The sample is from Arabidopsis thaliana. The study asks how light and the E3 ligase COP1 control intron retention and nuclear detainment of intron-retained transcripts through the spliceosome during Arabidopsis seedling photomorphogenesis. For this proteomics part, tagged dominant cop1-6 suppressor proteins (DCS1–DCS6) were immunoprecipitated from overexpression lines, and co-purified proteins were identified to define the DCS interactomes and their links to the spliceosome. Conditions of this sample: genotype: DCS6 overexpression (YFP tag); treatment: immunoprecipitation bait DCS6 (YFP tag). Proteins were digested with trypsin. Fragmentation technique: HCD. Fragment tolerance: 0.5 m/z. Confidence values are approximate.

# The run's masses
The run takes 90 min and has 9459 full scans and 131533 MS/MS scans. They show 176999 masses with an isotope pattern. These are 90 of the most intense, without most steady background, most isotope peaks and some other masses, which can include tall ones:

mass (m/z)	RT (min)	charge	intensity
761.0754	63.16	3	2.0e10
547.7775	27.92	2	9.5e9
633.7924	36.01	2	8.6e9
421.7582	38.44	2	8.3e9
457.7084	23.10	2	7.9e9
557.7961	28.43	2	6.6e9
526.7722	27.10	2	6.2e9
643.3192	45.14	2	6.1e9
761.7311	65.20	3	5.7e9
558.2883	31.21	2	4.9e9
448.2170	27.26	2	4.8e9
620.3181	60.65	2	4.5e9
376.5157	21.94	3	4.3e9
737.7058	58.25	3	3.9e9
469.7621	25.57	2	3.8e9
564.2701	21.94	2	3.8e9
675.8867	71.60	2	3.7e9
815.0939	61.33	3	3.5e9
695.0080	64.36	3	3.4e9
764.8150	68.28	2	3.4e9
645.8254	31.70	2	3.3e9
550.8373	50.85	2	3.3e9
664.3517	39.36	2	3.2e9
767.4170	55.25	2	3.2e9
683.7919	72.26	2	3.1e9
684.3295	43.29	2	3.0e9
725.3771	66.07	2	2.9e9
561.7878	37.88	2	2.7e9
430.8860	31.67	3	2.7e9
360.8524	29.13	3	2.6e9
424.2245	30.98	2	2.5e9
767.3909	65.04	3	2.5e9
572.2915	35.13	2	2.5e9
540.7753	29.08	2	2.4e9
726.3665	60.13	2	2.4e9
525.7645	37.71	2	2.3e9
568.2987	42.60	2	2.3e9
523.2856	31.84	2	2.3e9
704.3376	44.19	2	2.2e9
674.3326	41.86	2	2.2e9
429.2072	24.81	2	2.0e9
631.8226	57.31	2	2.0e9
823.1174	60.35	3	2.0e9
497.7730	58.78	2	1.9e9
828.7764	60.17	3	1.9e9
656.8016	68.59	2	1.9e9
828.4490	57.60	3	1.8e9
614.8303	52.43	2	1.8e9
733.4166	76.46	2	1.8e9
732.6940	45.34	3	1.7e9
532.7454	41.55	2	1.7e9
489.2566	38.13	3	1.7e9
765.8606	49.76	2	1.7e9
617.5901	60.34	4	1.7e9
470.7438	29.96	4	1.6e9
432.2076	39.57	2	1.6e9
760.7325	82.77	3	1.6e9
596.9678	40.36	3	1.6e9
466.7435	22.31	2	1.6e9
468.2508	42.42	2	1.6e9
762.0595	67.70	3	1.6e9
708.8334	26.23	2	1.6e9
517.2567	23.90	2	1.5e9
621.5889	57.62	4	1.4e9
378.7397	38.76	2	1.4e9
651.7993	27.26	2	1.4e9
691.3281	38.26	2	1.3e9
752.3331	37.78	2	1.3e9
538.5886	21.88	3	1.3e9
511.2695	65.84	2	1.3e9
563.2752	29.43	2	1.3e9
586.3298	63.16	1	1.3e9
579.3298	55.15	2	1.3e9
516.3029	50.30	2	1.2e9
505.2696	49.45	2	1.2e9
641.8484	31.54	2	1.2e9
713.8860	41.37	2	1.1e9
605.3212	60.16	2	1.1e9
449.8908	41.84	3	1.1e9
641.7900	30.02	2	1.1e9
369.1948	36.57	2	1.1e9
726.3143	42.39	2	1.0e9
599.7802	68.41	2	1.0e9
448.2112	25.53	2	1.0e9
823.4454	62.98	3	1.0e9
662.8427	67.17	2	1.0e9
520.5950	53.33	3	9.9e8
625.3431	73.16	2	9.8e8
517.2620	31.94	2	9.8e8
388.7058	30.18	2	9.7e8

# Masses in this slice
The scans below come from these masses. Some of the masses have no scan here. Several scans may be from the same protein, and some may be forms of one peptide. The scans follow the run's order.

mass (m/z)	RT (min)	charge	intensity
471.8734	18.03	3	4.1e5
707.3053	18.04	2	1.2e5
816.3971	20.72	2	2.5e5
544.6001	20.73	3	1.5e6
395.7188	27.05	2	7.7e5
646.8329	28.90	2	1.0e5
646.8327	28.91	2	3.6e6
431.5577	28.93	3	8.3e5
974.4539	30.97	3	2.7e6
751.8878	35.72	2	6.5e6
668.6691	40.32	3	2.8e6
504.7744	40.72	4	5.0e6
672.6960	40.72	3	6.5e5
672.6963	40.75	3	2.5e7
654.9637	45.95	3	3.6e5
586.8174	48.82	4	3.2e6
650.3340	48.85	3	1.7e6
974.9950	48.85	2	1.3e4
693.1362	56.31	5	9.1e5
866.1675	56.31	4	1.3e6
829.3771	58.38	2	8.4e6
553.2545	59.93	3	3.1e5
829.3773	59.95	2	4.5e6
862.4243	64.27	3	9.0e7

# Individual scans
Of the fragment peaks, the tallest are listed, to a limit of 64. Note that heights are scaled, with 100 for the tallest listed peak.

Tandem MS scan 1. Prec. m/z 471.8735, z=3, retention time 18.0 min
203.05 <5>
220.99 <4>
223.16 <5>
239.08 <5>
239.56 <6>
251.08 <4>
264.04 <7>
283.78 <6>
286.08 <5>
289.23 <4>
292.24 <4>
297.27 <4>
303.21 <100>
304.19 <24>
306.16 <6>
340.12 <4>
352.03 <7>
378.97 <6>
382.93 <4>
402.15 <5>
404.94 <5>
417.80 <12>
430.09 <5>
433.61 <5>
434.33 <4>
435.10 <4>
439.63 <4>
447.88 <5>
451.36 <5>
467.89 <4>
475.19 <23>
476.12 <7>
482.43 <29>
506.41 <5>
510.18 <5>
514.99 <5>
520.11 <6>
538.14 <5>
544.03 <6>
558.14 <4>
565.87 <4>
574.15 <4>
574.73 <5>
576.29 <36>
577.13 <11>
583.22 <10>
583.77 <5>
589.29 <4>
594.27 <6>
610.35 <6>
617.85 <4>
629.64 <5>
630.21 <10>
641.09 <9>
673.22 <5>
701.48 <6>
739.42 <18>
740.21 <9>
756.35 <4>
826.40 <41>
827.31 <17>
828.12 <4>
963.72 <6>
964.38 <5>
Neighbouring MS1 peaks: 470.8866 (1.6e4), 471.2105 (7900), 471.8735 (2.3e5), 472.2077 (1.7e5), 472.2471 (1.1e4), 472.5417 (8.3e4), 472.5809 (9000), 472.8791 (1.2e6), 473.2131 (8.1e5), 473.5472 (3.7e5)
What each peak is: {"y2": 303.21, "y4": 475.19, "y5": 576.29, "y6": 739.42, "y7": 826.40, "y8^2": 482.43, "y10^2": 583.22, "b4": 451.36, "y4+i": 476.12, "y5+i": 577.13, "y7+i": 827.31}
Candidate: M(ox)TTTHSYTGDQR
Confidence in the match: very high, 99%
From: Glyceraldehyde-3-phosphate dehydrogenase GAPA1, chloroplastic (GAPA1, P25856) (or a close relative)

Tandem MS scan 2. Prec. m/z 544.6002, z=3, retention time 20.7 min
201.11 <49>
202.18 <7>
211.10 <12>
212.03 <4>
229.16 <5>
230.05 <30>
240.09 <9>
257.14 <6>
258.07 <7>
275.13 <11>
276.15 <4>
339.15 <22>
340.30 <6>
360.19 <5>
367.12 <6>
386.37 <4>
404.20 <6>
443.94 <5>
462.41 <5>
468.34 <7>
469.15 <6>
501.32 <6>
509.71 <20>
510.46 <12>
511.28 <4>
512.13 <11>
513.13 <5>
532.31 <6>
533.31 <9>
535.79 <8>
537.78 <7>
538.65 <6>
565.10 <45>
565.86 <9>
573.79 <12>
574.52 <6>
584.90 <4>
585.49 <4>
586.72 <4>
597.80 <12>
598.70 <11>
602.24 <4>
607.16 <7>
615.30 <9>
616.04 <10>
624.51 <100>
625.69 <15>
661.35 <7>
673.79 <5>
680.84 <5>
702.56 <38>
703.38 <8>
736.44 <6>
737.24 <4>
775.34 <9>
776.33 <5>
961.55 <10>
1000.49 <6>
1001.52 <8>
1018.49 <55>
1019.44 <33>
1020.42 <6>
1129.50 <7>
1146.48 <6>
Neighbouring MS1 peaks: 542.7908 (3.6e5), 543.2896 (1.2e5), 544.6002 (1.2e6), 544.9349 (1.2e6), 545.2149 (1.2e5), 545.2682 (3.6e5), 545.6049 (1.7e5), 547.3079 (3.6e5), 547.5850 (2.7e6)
What each peak is: {"y2": 275.13, "y3": 404.20, "y4": 533.31, "y5": 661.35, "y6": 775.34, "y8": 961.55, "y9": 1018.49, "y9^2": 509.71, "y10": 1146.48, "y10^2": 573.79, "y11^2": 624.51, "y12^2": 673.79, "y13^2": 702.56, "b2": 229.16, "y9-H2O": 1000.49, "y9-NH3": 1001.52, "b2-H2O": 211.10, "b4-H2O": 367.12, "b5-H2O": 468.34, "a2": 201.11, "y6+i": 776.33, "y9+i": 1019.44}
Candidate: EVGVTQGGENQEEKK
Confidence in the match: very high, 99%
From: GrpE protein homolog 2, mitochondrial (Mge2, Q8LB47)

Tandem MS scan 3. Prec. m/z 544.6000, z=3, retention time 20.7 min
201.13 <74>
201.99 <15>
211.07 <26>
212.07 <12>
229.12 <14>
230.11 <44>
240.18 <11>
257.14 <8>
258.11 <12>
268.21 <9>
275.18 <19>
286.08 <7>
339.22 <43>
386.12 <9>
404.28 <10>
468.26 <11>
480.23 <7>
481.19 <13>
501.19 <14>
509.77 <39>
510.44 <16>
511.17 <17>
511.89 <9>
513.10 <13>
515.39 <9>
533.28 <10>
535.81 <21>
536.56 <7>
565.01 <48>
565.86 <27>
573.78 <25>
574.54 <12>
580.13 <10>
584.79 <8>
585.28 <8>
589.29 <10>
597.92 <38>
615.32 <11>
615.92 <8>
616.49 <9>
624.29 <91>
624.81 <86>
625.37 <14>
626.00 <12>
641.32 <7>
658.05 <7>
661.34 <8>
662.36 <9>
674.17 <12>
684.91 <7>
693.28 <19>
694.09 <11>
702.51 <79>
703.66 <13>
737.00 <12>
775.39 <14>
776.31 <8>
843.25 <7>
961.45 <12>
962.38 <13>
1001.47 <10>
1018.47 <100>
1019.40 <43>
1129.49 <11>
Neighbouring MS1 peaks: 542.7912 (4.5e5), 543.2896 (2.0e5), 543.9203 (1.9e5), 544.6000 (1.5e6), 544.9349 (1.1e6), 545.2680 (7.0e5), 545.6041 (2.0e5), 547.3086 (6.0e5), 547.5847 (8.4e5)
The same precursor as scan 2 and at about the same time. Shared peaks include that scan's y6, y8, y9, y9^2, y10^2, y11^2, y12^2 and y13^2.
What each peak is: {"y2": 275.18, "y3": 404.28, "y4": 533.28, "y5": 661.34, "y6": 775.39, "y8": 961.45, "y8^2": 481.19, "y9": 1018.47, "y9^2": 509.77, "y10^2": 573.78, "y11^2": 624.29, "y12^2": 674.17, "y13^2": 702.51, "b2": 229.12, "b3": 286.08, "y2-H2O": 257.14, "y10-H2O^2": 565.01, "b2-H2O": 211.07, "b3-H2O": 268.21, "b5-H2O": 468.26, "a2": 201.13, "a3 or y2-NH3": 258.11, "y6+i": 776.31, "y9+i": 1019.40}
Candidate: EVGVTQGGENQEEKK
Confidence in the match: very high, 99%
From: GrpE protein homolog 2, mitochondrial (Mge2, Q8LB47)

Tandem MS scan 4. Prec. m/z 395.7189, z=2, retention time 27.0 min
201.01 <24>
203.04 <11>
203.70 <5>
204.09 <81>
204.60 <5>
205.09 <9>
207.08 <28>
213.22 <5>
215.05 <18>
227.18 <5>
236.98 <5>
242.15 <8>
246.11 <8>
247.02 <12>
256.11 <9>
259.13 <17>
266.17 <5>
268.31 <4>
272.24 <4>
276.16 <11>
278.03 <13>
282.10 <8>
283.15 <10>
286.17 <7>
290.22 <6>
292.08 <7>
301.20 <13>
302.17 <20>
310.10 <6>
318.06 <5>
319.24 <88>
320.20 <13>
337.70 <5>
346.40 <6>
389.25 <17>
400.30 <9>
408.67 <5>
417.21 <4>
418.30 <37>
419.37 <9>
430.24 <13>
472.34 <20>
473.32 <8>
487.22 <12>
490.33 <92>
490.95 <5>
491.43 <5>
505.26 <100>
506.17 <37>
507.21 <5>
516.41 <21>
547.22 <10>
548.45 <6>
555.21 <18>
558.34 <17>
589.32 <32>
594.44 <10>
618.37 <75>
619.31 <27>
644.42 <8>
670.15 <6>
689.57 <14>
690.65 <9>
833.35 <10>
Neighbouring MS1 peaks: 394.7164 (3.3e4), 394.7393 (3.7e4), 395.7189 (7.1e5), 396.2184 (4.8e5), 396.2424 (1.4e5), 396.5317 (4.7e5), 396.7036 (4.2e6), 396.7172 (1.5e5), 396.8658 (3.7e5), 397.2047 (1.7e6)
What each peak is: {"y2": 204.09, "y3": 319.24, "y4": 418.30, "y5": 505.26, "y6": 618.37, "y7": 689.57, "b3": 286.17, "b5": 472.34, "b7": 644.42, "y3-NH3": 302.17, "y4-H2O": 400.30, "b3-H2O": 268.31, "y4+i": 419.37, "b5+i": 473.32, "y5+i": 506.17, "y6+i": 619.31}
Candidate: TAISVDGK
Confidence in the match: very high, 99%
From: Glyceraldehyde-3-phosphate dehydrogenase GAPA1, chloroplastic (GAPA1, P25856)

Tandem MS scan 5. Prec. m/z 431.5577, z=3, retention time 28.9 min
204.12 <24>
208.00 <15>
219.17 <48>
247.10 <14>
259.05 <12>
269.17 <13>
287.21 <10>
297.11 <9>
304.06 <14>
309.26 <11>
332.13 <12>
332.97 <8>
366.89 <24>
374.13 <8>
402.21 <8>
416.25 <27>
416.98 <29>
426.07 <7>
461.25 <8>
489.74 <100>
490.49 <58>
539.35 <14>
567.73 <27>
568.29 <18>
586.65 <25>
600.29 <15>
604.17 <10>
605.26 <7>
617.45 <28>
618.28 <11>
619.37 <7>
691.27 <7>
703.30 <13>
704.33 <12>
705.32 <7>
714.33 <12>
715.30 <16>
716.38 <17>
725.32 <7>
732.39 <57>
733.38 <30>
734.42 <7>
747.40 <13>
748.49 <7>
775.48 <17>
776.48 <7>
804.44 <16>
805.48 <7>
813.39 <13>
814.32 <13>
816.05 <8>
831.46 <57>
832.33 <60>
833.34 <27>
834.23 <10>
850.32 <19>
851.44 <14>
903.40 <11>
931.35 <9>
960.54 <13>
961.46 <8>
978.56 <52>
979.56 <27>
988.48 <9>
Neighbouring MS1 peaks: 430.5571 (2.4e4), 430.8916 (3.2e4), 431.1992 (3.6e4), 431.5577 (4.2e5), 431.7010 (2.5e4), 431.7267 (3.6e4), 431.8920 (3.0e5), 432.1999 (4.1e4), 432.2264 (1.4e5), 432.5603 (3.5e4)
What each peak is: {"y2": 204.12, "y4": 332.13, "y5": 461.25, "y6": 617.45, "y6^2": 309.26, "y7": 732.39, "y7^2": 366.89, "y8": 831.46, "y8^2": 416.25, "y9": 978.56, "y9^2": 489.74, "y10^2": 539.35, "y11^2": 567.73, "b8": 832.33, "b8^2": 416.98, "y6-NH3": 600.29, "y9-H2O": 960.54, "a4": 287.21, "y7+i": 733.38, "b8+i": 833.34, "y9+i": 979.56}
Candidate: GTGVFVDREGAGK
Confidence in the match: very high, 99%
From: Glyceraldehyde-3-phosphate dehydrogenase GAPA1, chloroplastic (GAPA1, P25856)

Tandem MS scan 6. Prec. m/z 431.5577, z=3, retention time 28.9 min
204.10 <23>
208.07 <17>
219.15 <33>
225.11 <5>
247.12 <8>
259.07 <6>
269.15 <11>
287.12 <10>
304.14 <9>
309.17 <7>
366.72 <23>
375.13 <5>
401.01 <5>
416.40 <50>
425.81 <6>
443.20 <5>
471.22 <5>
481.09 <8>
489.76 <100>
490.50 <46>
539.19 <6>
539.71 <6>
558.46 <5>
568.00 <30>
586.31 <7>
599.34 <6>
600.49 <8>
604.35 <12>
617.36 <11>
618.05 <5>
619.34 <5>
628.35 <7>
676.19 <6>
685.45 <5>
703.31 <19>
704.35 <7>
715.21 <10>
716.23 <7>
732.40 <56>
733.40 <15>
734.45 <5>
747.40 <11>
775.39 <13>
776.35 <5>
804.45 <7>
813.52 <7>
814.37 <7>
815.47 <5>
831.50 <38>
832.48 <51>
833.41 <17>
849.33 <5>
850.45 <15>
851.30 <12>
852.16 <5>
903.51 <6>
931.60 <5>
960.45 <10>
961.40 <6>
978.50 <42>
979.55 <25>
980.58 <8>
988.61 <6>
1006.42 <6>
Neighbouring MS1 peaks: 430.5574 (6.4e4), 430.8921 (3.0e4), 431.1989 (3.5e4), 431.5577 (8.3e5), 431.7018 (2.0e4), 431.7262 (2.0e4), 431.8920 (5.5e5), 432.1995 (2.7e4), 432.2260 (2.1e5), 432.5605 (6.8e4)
The same precursor as scan 5 and at about the same time. The peaks in common include that scan's y6^2, y7, y7^2, y8, y8^2, y9, y9^2 and y11^2.
What each peak is: {"y2": 204.10, "y6": 617.36, "y6^2": 309.17, "y7": 732.40, "y7^2": 366.72, "y8": 831.50, "y8^2": 416.40, "y9": 978.50, "y9^2": 489.76, "y11^2": 568.00, "b8": 832.48, "y5-H2O": 443.20, "y6-H2O": 599.34, "y7+i": 733.40, "b8+i": 833.41, "y9+i": 979.55}
Candidate: GTGVFVDREGAGK
Confidence in the match: very high, 99%
From: Glyceraldehyde-3-phosphate dehydrogenase GAPA1, chloroplastic (GAPA1, P25856)

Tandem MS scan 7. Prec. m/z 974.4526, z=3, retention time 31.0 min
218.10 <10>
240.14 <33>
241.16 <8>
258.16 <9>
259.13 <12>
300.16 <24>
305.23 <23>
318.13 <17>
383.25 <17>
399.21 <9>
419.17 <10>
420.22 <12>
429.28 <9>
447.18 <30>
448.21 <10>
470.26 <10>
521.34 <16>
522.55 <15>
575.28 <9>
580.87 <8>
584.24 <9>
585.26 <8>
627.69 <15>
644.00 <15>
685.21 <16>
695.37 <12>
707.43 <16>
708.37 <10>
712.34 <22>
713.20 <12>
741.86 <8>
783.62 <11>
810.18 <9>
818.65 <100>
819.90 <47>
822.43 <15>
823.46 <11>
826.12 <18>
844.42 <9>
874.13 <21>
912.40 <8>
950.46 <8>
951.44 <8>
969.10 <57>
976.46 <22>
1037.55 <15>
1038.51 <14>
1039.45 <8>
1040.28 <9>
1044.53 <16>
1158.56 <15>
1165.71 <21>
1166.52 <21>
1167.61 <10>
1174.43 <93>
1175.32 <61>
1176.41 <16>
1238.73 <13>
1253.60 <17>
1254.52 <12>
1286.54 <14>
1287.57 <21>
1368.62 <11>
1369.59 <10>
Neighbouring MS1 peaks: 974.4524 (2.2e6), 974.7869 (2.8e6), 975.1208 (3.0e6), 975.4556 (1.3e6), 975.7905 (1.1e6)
What each peak is: {"y2": 218.10, "y3": 305.23, "y4": 420.22, "y5": 521.34, "y7": 707.43, "y8": 822.43, "y9": 950.46, "y10": 1037.55, "y12": 1253.60, "y13": 1368.62, "y16^2": 818.65, "y23^2": 1174.43, "b3": 318.13, "b4": 447.18, "b5": 575.28, "b8": 844.42, "b10": 1044.53, "b11": 1158.56, "b12": 1286.54, "b12^2": 644.00, "b3-H2O": 300.16, "b4-H2O": 429.28, "a4": 419.17, "b16-H2O^2 or y24^3": 826.12, "b4+i": 448.21, "y7+i": 708.37, "y12+i": 1254.52, "y13+i": 1369.59}
Candidate: TSEEKPTAEANQPGLDSESKDSVTDSAK
Confidence in the match: very high, 99%
From: GrpE protein homolog 2, mitochondrial (Mge2, Q8LB47)

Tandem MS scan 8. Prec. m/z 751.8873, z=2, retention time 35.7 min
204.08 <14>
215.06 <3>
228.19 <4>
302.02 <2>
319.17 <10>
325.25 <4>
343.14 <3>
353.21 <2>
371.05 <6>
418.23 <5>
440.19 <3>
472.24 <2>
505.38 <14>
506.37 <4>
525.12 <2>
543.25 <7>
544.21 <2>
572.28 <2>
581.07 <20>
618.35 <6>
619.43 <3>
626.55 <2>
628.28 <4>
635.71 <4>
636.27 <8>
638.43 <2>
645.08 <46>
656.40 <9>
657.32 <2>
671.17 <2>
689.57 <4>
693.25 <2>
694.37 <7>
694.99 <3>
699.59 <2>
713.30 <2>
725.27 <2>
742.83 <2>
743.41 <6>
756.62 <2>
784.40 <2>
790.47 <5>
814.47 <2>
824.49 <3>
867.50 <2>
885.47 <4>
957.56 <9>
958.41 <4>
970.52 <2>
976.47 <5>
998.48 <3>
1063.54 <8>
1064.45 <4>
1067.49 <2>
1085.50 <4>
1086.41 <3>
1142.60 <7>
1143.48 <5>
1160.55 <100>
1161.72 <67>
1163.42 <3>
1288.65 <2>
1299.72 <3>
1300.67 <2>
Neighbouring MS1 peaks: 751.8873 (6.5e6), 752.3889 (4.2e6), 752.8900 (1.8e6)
Compared with scan 4, the neutral mass is about 712.34 Da heavier. Shared peaks include scan 4's y2, y3, y4, y5 and y6. Shifted by that mass: scan 4's b3 to 998.48 (b10 here).
What each peak is: {"y2": 204.08, "y3": 319.17, "y4": 418.23, "y5": 505.38, "y6": 618.35, "y8": 790.47, "y10": 976.47, "y11": 1063.54, "y12": 1160.55, "y12^2": 581.07, "y13": 1288.65, "y13^2": 645.08, "y14^2": 694.37, "b2": 215.06, "b3": 343.14, "b4": 440.19, "b8": 814.47, "b9": 885.47, "b10": 998.48, "b11": 1085.50, "b13": 1299.72, "y12-H2O": 1142.60, "b3-H2O": 325.25, "y13-H2O^2 or y13-NH3^2": 636.27, "y5+i": 506.37, "y6+i": 619.43, "y11+i": 1064.45, "b11+i": 1086.41, "y12+i": 1161.72, "b13+i": 1300.67}
Candidate: DVKPSGETAISVDGK
Confidence in the match: very high, 99%
From: Glyceraldehyde-3-phosphate dehydrogenase GAPA1, chloroplastic (GAPA1, P25856)

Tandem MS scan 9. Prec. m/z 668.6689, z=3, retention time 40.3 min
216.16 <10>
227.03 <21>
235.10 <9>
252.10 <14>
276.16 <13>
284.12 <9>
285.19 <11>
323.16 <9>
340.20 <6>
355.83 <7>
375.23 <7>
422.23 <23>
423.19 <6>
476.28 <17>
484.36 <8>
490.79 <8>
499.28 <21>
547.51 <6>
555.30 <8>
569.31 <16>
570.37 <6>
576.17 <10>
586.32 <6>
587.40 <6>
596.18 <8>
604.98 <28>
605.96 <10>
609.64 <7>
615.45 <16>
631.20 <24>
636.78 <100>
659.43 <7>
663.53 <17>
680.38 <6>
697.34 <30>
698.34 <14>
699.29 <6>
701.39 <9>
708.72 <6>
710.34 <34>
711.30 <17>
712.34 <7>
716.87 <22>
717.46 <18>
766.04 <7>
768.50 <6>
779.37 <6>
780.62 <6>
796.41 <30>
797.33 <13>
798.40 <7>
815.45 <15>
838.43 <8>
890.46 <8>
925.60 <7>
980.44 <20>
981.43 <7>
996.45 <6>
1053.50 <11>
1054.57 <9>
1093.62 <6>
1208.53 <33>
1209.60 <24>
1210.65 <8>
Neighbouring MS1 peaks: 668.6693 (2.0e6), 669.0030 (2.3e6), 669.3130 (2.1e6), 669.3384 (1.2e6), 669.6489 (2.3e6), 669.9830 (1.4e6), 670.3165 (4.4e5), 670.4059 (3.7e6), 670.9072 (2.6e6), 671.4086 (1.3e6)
What each peak is: {"y2": 227.03, "y5": 484.36, "y7": 710.34, "y7^2": 355.83, "y8": 838.43, "y10": 996.45, "y12": 1208.53, "y12^2": 604.98, "b2": 252.10, "b3": 323.16, "b4": 422.23, "b5": 569.31, "b5^2": 285.19, "b6": 697.34, "b7": 796.41, "y11-H2O": 1093.62, "b2-NH3": 235.10, "b6-NH3": 680.38, "b7-NH3": 779.37, "b4+i": 423.19, "b5+i": 570.37, "b6+i": 698.34, "y7+i": 711.30, "b7+i": 797.33, "y12+i": 1209.60}
Candidate: HNAVFQVPDASKPEGTVAH
Confidence in the match: very high, 99%
From: GrpE protein homolog 2, mitochondrial (Mge2, Q8LB47)

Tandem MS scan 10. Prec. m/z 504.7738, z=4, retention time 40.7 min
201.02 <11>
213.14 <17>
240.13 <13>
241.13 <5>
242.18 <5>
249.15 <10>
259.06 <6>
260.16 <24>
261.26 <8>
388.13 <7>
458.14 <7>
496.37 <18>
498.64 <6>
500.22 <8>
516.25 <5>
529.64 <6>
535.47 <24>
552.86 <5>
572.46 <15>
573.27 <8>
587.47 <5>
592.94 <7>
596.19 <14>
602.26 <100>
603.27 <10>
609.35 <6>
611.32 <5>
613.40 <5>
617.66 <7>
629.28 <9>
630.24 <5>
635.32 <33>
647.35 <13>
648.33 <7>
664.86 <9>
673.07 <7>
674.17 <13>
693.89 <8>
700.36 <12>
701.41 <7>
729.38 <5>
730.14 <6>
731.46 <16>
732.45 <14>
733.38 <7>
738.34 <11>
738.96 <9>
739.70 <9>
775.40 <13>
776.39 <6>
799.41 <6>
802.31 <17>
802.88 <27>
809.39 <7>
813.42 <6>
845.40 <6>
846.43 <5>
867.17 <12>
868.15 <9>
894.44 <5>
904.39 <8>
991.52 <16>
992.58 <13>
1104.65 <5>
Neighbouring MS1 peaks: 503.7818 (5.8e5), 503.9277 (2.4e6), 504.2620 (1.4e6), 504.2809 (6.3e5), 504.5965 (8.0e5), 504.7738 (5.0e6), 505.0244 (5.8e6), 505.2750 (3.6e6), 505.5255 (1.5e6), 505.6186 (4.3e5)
What each peak is: {"y2": 260.16, "y5": 647.35, "y6": 775.40, "y7": 904.39, "y8": 991.52, "y8^2": 496.37, "y9": 1104.65, "y9^2": 552.86, "y10^2": 609.35, "y11^2": 674.17, "y12^2": 738.34, "y13^2": 802.88, "y13^3": 535.47, "y14^2": 867.17, "y15^3": 602.26, "y16^3": 635.32, "b2": 213.14, "b7": 799.41, "y11-H2O^2": 664.86, "y12-H2O^2": 729.38, "b8-H2O": 894.44, "y5+i": 648.33, "y6+i": 776.39}
Candidate: LVAEKEELLSEKEEEIK
Confidence in the match: very high, 99%
From: GrpE protein homolog 2, mitochondrial (Mge2, Q8LB47)

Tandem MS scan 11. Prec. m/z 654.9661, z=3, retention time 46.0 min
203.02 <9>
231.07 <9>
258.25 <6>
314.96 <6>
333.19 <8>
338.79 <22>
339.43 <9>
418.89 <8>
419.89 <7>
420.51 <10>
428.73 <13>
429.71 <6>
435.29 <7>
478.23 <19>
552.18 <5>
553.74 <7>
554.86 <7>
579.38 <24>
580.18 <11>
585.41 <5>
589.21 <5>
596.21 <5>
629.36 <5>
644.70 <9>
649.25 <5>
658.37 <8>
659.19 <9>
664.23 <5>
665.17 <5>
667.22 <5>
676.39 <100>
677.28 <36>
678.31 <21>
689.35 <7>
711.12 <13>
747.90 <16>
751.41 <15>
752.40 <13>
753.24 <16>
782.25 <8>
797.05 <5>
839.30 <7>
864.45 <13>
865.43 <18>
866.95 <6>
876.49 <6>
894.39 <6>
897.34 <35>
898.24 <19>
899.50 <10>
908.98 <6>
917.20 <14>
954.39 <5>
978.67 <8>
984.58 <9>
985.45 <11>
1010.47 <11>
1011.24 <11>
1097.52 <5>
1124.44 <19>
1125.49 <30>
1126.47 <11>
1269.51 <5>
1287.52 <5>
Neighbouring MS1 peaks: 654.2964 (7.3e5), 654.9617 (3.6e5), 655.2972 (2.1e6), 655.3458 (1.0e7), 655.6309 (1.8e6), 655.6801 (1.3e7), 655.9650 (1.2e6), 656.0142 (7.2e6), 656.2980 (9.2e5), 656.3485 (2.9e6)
What each peak is: {"y4": 478.23, "y5": 579.38, "y6": 676.39, "y6^2": 338.79, "y7": 839.30, "y13^2": 753.24, "y15^2": 866.95, "b2": 231.07, "b5": 596.21, "b7": 782.25, "b8": 897.34, "b9": 1010.47, "b10": 1124.44, "b11": 1287.52, "b11^2": 644.70, "y6-H2O": 658.37, "b10-H2O^2": 553.74, "b11-H2O": 1269.51, "a2": 203.02, "y5+i": 580.18, "y6+i": 677.28, "b8+i": 898.24}
Candidate: TEIDHDADLNYPTMTAR
Confidence in the match: very high, 99%
From: Subtilisin-like protease SBT4.1 (SBT4.1, F4IG09)

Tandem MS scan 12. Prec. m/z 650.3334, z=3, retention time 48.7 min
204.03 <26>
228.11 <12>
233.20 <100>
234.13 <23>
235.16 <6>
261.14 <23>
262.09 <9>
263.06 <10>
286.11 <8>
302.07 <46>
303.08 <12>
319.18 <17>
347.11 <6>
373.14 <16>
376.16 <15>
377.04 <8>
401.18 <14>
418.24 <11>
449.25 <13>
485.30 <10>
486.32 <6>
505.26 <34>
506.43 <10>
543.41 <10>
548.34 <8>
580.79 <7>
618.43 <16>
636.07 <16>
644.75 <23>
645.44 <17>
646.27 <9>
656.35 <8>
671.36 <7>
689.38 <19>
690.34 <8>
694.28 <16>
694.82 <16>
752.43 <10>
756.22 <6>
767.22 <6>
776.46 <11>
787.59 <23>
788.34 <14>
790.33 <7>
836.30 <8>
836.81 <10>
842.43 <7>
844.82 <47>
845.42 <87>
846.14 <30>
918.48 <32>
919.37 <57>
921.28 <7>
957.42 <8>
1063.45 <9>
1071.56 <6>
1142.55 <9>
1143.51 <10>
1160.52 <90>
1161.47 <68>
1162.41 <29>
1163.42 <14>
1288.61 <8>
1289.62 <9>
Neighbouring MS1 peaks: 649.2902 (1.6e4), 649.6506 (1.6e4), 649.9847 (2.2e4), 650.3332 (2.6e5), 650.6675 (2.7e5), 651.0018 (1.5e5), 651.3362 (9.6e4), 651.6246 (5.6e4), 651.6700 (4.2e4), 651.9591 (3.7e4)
Compared with scan 8, this peptide measures about 446.22 Da heavier. Shared peaks include that scan's y4, y5, y6, y8, y11, y12, y13 and y14^2.
What each peak is: {"y2": 204.03, "y3": 319.18, "y4": 418.24, "y5": 505.26, "y6": 618.43, "y7": 689.38, "y8": 790.33, "y9": 919.37, "y11": 1063.45, "y12": 1160.52, "y13": 1288.61, "y14^2": 694.28, "y16^2": 787.59, "y17^2": 844.82, "y18^2": 918.48, "b2": 261.14, "b3": 376.16, "y3-NH3": 302.07, "y4-NH3": 401.18, "y7-H2O": 671.36, "y12-NH3": 1143.51, "a2": 233.20, "y12-H2O or b11-NH3": 1142.55, "y5+i": 506.43, "y7+i": 690.34, "y12+i": 1161.47}
Candidate: IFDADVKPSGETAISVDGK
Confidence in the match: very high, 99%
From: Glyceraldehyde-3-phosphate dehydrogenase GAPA1, chloroplastic (GAPA1, P25856)

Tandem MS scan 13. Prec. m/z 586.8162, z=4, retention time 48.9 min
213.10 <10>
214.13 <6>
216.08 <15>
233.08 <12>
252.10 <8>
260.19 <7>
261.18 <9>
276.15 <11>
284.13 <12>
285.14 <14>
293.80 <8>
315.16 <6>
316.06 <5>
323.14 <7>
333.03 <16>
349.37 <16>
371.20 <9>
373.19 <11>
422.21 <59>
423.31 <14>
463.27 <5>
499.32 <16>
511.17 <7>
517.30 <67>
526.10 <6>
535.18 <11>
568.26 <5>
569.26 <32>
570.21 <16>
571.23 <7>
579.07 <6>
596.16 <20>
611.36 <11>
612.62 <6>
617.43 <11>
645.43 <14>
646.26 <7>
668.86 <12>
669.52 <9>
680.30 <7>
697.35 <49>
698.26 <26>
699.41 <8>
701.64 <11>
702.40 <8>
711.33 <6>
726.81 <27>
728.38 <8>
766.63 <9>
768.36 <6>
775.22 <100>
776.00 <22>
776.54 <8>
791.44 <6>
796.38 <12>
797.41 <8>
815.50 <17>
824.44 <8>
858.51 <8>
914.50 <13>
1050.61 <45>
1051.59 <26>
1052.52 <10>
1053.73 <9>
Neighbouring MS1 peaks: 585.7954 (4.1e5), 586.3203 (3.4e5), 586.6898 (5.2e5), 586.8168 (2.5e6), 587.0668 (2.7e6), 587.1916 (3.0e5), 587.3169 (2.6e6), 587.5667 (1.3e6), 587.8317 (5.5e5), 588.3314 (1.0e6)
Against scan 9, the neutral mass is about 340.25 Da heavier. The peaks in common include that scan's b2, b3, b4, b5, b5^2, b6 and b7. Shifted by that mass, divided by the ion's charge: that scan's y7 to 1050.61 (y10 here), y12^2 to 775.22 (y15^2 here).
What each peak is: {"y2": 260.19, "y5^2": 284.13, "y10": 1050.61, "y13^2": 668.86, "y15^2": 775.22, "y15^3": 517.30, "b2": 252.10, "b3": 323.14, "b4": 422.21, "b5": 569.26, "b5^2": 285.14, "b6": 697.35, "b6^2": 349.37, "b7": 796.38, "y16-H2O^2": 815.50, "b6-NH3": 680.30, "y8 or y16^2": 824.44, "b4+i": 423.31, "b5+i": 570.21, "b6+i": 698.26, "b7+i": 797.41, "y10+i": 1051.59}
Candidate: HNAVFQVPDASKPEGTVAHVLK
Confidence in the match: very high, 99%
From: GrpE protein homolog 2, mitochondrial (Mge2, Q8LB47)

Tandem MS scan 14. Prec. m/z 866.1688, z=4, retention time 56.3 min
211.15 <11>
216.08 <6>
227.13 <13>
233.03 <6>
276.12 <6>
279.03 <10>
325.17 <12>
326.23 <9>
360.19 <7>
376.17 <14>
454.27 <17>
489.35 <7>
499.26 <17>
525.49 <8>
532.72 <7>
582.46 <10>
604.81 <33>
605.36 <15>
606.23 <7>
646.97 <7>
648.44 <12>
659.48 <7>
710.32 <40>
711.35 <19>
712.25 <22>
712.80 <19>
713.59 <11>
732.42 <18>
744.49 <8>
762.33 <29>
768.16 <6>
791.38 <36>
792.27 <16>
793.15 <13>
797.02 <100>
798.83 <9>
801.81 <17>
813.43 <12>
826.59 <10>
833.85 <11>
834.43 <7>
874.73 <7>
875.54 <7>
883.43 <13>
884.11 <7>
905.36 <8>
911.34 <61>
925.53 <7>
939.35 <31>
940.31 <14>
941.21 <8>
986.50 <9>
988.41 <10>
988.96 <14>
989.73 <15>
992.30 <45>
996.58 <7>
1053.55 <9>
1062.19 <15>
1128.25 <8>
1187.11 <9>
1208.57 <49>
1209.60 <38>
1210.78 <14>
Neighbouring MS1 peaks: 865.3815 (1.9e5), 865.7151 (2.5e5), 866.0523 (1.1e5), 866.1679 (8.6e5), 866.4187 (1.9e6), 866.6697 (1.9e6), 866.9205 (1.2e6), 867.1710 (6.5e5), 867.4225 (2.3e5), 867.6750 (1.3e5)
Compared with scan 9, this peptide measures about 1457.66 Da heavier. Recurring here: that scan's y2, y7, y10, y12 and y12^2.
What each peak is: {"y2": 227.13, "y7": 710.32, "y9": 925.53, "y10": 996.58, "y12": 1208.57, "y12^2": 604.81, "y22^3": 791.38, "y27^3": 992.30, "y29^3": 1062.19, "b2": 279.03, "b3": 376.17, "b4": 489.35, "b6": 732.42, "b23^3": 875.54, "y7+i": 711.35, "y12+i": 1209.60}
Candidate: YDPINEPFDPNRHNAVFQVPDASKPEGTVAH
Confidence in the match: high, 90%
From: GrpE protein homolog 2, mitochondrial (Mge2, Q8LB47)

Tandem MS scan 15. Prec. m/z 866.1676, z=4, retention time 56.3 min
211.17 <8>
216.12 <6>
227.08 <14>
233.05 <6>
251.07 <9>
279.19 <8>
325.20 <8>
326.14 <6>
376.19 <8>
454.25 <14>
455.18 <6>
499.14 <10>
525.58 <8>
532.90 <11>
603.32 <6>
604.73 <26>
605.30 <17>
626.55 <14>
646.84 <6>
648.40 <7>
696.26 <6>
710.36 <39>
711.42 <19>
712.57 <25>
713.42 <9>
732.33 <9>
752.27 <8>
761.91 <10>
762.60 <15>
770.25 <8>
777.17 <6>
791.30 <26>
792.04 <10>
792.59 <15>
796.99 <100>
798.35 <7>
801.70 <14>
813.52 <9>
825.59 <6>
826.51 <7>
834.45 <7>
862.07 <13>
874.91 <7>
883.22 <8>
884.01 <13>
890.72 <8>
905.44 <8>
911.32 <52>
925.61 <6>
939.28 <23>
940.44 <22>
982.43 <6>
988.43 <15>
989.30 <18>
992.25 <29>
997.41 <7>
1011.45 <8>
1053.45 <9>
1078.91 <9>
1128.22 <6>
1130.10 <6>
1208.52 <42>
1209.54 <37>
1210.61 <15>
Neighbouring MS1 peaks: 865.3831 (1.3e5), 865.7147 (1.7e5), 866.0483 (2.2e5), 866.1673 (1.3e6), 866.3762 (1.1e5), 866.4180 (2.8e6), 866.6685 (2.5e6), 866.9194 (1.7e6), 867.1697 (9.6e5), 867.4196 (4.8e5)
The same precursor as scan 14 and at about the same time. Shared peaks include scan 14's b2, b3, b6, y2, y7, y12, y12^2 and y22^3.
What each peak is: {"y2": 227.08, "y7": 710.36, "y12": 1208.52, "y12^2": 604.73, "y15^2": 792.04, "y22^3": 791.30, "b2": 279.19, "b3": 376.19, "b5": 603.32, "b6": 732.33, "b13^2": 798.35, "a2": 251.07, "y7+i": 711.42, "y12+i": 1209.54}
Candidate: YDPINEPFDPNRHNAVFQVPDASKPEGTVAH
Confidence in the match: very high, 99%
From: GrpE protein homolog 2, mitochondrial (Mge2, Q8LB47)

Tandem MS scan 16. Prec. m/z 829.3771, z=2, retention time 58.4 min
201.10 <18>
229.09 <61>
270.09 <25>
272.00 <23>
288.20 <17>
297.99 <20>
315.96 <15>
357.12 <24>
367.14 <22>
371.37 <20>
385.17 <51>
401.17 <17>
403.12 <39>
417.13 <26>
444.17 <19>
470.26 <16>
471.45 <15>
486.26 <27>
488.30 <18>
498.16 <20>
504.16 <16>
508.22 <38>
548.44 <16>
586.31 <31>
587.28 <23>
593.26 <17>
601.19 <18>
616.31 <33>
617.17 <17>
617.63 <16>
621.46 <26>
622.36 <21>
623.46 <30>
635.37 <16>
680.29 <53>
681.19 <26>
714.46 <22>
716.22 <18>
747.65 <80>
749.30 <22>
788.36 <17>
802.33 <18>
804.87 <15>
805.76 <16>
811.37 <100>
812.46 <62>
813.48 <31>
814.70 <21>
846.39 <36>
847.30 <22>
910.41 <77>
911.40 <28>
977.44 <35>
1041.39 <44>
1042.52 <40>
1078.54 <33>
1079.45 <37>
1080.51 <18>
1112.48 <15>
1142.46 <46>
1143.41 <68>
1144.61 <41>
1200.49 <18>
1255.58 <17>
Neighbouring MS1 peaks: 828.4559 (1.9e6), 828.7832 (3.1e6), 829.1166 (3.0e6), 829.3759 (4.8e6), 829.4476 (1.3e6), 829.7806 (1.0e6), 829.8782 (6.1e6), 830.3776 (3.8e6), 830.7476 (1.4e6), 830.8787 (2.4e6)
What each peak is: {"y4": 508.22, "y6": 680.29, "y7": 811.37, "y8": 910.41, "y9": 1041.39, "y10": 1142.46, "y11": 1255.58, "b2": 229.09, "b4": 403.12, "b4-H2O": 385.17, "b5-H2O": 498.16, "a2": 201.10, "a3": 288.20, "a5": 488.30, "y6+i": 681.19, "y7+i": 812.46, "y8+i": 911.40}
Candidate: IDSSLTMVMGDDM(ox)VK
Confidence in the match: very high, 99%
From: Glyceraldehyde-3-phosphate dehydrogenase GAPA1, chloroplastic (GAPA1, P25856) (or a close relative)

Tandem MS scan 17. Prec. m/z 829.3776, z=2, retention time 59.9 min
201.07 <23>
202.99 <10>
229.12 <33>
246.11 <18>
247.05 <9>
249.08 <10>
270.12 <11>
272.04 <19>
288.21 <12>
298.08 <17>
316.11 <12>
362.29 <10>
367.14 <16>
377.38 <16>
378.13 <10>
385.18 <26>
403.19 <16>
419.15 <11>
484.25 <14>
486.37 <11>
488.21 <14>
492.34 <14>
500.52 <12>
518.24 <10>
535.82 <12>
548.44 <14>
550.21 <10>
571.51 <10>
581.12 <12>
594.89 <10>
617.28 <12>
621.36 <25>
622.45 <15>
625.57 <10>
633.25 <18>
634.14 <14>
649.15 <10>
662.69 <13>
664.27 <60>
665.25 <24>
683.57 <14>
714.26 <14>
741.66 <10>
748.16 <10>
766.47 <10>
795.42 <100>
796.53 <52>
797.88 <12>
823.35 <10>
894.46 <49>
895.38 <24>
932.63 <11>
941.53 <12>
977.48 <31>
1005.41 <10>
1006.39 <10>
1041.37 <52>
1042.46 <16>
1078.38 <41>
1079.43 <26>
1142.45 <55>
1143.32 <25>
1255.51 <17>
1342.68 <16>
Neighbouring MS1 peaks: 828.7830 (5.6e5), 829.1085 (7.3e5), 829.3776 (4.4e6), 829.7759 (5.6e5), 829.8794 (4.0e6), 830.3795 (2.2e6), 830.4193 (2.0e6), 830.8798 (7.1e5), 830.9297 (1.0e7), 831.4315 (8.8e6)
Same precursor as scan 16, but 2 min later. A modification may sit on another residue here, which would move the fragments between the two sites. The peaks in common include that scan's b2, b4, y9, y10 and y11.
What each peak is: {"y2": 246.11, "y3": 377.38, "y4": 492.34, "y6": 664.27, "y7": 795.42, "y8": 894.46, "y9": 1041.37, "y10": 1142.45, "y11": 1255.51, "y12": 1342.68, "b2": 229.12, "b3": 316.11, "b4": 403.19, "b6": 617.28, "b3-H2O": 298.08, "b4-H2O": 385.18, "a2": 201.07, "a3": 288.21, "a5": 488.21, "y6+i": 665.25, "y7+i": 796.53, "y8+i": 895.38, "y9+i": 1042.46, "y10+i": 1143.32}
Candidate: IDSSLTM(ox)VMGDDMVK
Confidence in the match: very high, 99%
From: Glyceraldehyde-3-phosphate dehydrogenase GAPA1, chloroplastic (GAPA1, P25856) (or a close relative)

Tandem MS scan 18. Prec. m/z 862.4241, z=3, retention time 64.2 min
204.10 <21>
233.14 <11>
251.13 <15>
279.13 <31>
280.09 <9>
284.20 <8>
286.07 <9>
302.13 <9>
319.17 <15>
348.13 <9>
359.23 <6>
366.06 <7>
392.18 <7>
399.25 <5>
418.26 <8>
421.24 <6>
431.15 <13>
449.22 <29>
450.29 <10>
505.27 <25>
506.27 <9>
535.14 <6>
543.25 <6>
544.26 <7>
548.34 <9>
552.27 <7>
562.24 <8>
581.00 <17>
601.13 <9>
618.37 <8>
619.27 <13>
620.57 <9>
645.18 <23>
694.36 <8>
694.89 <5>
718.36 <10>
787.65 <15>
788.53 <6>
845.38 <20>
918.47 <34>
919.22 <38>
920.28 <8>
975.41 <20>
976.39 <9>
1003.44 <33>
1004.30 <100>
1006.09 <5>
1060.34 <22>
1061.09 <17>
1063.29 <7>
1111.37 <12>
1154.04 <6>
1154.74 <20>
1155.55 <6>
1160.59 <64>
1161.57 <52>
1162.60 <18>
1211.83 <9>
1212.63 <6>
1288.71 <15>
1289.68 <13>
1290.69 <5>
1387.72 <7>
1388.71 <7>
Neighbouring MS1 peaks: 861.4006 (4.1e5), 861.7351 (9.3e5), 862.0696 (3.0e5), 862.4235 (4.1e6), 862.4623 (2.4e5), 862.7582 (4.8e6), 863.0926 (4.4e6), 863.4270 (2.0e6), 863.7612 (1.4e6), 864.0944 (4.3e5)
Against scan 12, the neutral mass is about 636.27 Da heavier. The peaks in common include that scan's y4, y5, y6, y12, y13, y14^2, y16^2 and y18^2.
What each peak is: {"y2": 204.10, "y3": 319.17, "y4": 418.26, "y5": 505.27, "y6": 618.37, "y12": 1160.59, "y12^2": 581.00, "y13": 1288.71, "y13^2": 645.18, "y14": 1387.72, "y14^2": 694.36, "y16^2": 787.65, "y17^2": 845.38, "y18^2": 918.47, "y20^2": 1003.44, "y21^2": 1060.34, "y23^2": 1154.04, "y24^2": 1211.83, "b2": 279.13, "b3": 366.06, "y3-NH3": 302.13, "b3-H2O": 348.13, "b4-H2O": 449.22, "b5-H2O": 562.24, "b6-H2O": 619.27, "a2": 251.13, "a5": 552.27, "y19^2 or b19-H2O^2": 975.41, "b4-H2O+i": 450.29, "y5+i": 506.27, "y12+i": 1161.57, "y13+i": 1289.68, "y14+i": 1388.71}
Candidate: YDSTLGIFDADVKPSGETAISVDGK
Confidence in the match: very high, 99%
From: Glyceraldehyde-3-phosphate dehydrogenase GAPA1, chloroplastic (GAPA1, P25856)

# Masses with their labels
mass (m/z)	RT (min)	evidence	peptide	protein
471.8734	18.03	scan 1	M(ox)TTTHSYTGDQR	GAPA1 (or a close relative)
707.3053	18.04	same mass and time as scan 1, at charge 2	M(ox)TTTHSYTGDQR	GAPA1 (or a close relative)
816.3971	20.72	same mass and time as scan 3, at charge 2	EVGVTQGGENQEEKK	Mge2
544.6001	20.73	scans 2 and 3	EVGVTQGGENQEEKK	Mge2
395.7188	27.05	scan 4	TAISVDGK	GAPA1
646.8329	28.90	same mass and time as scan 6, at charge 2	GTGVFVDREGAGK	GAPA1
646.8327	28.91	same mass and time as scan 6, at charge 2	GTGVFVDREGAGK	GAPA1
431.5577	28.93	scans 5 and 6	GTGVFVDREGAGK	GAPA1
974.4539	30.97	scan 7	TSEEKPTAEANQPGLDSESKDSVTDSAK	Mge2
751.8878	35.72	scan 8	DVKPSGETAISVDGK	GAPA1
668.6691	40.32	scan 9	HNAVFQVPDASKPEGTVAH	Mge2
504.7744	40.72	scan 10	LVAEKEELLSEKEEEIK	Mge2
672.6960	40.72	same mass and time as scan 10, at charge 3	LVAEKEELLSEKEEEIK	Mge2
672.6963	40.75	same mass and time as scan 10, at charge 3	LVAEKEELLSEKEEEIK	Mge2
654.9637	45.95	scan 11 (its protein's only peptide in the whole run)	TEIDHDADLNYPTMTAR	SBT4.1 (rests on one peptide)
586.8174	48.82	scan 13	HNAVFQVPDASKPEGTVAHVLK	Mge2
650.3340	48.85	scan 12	IFDADVKPSGETAISVDGK	GAPA1
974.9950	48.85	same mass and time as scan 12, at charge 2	IFDADVKPSGETAISVDGK	GAPA1
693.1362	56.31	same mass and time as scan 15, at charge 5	YDPINEPFDPNRHNAVFQVPDASKPEGTVAH	Mge2
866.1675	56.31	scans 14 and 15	YDPINEPFDPNRHNAVFQVPDASKPEGTVAH	Mge2
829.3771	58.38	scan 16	IDSSLTMVMGDDM(ox)VK	GAPA1 (or a close relative)
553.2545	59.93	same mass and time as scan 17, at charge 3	IDSSLTM(ox)VMGDDMVK	GAPA1 (or a close relative)
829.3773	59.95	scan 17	IDSSLTM(ox)VMGDDMVK	GAPA1 (or a close relative)
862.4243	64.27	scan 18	YDSTLGIFDADVKPSGETAISVDGK	GAPA1

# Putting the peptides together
- Scans 1, 4, 5, 6, 8, 12, 16, 17 and 18: 7 peptides of Glyceraldehyde-3-phosphate dehydrogenase GAPA1, chloroplastic (GAPA1, P25856). These scans cover residues 108-132, 158-170, 236-247 and 355-369 of its 396 residues. 2 of the peptides could also come from a close relative.
- Scans 2, 3, 7, 9, 10, 13, 14 and 15: 6 peptides of GrpE protein homolog 2, mitochondrial (Mge2, Q8LB47). These scans cover residues 87-114, 147-163, 262-295 and 309-323 of its 327 residues.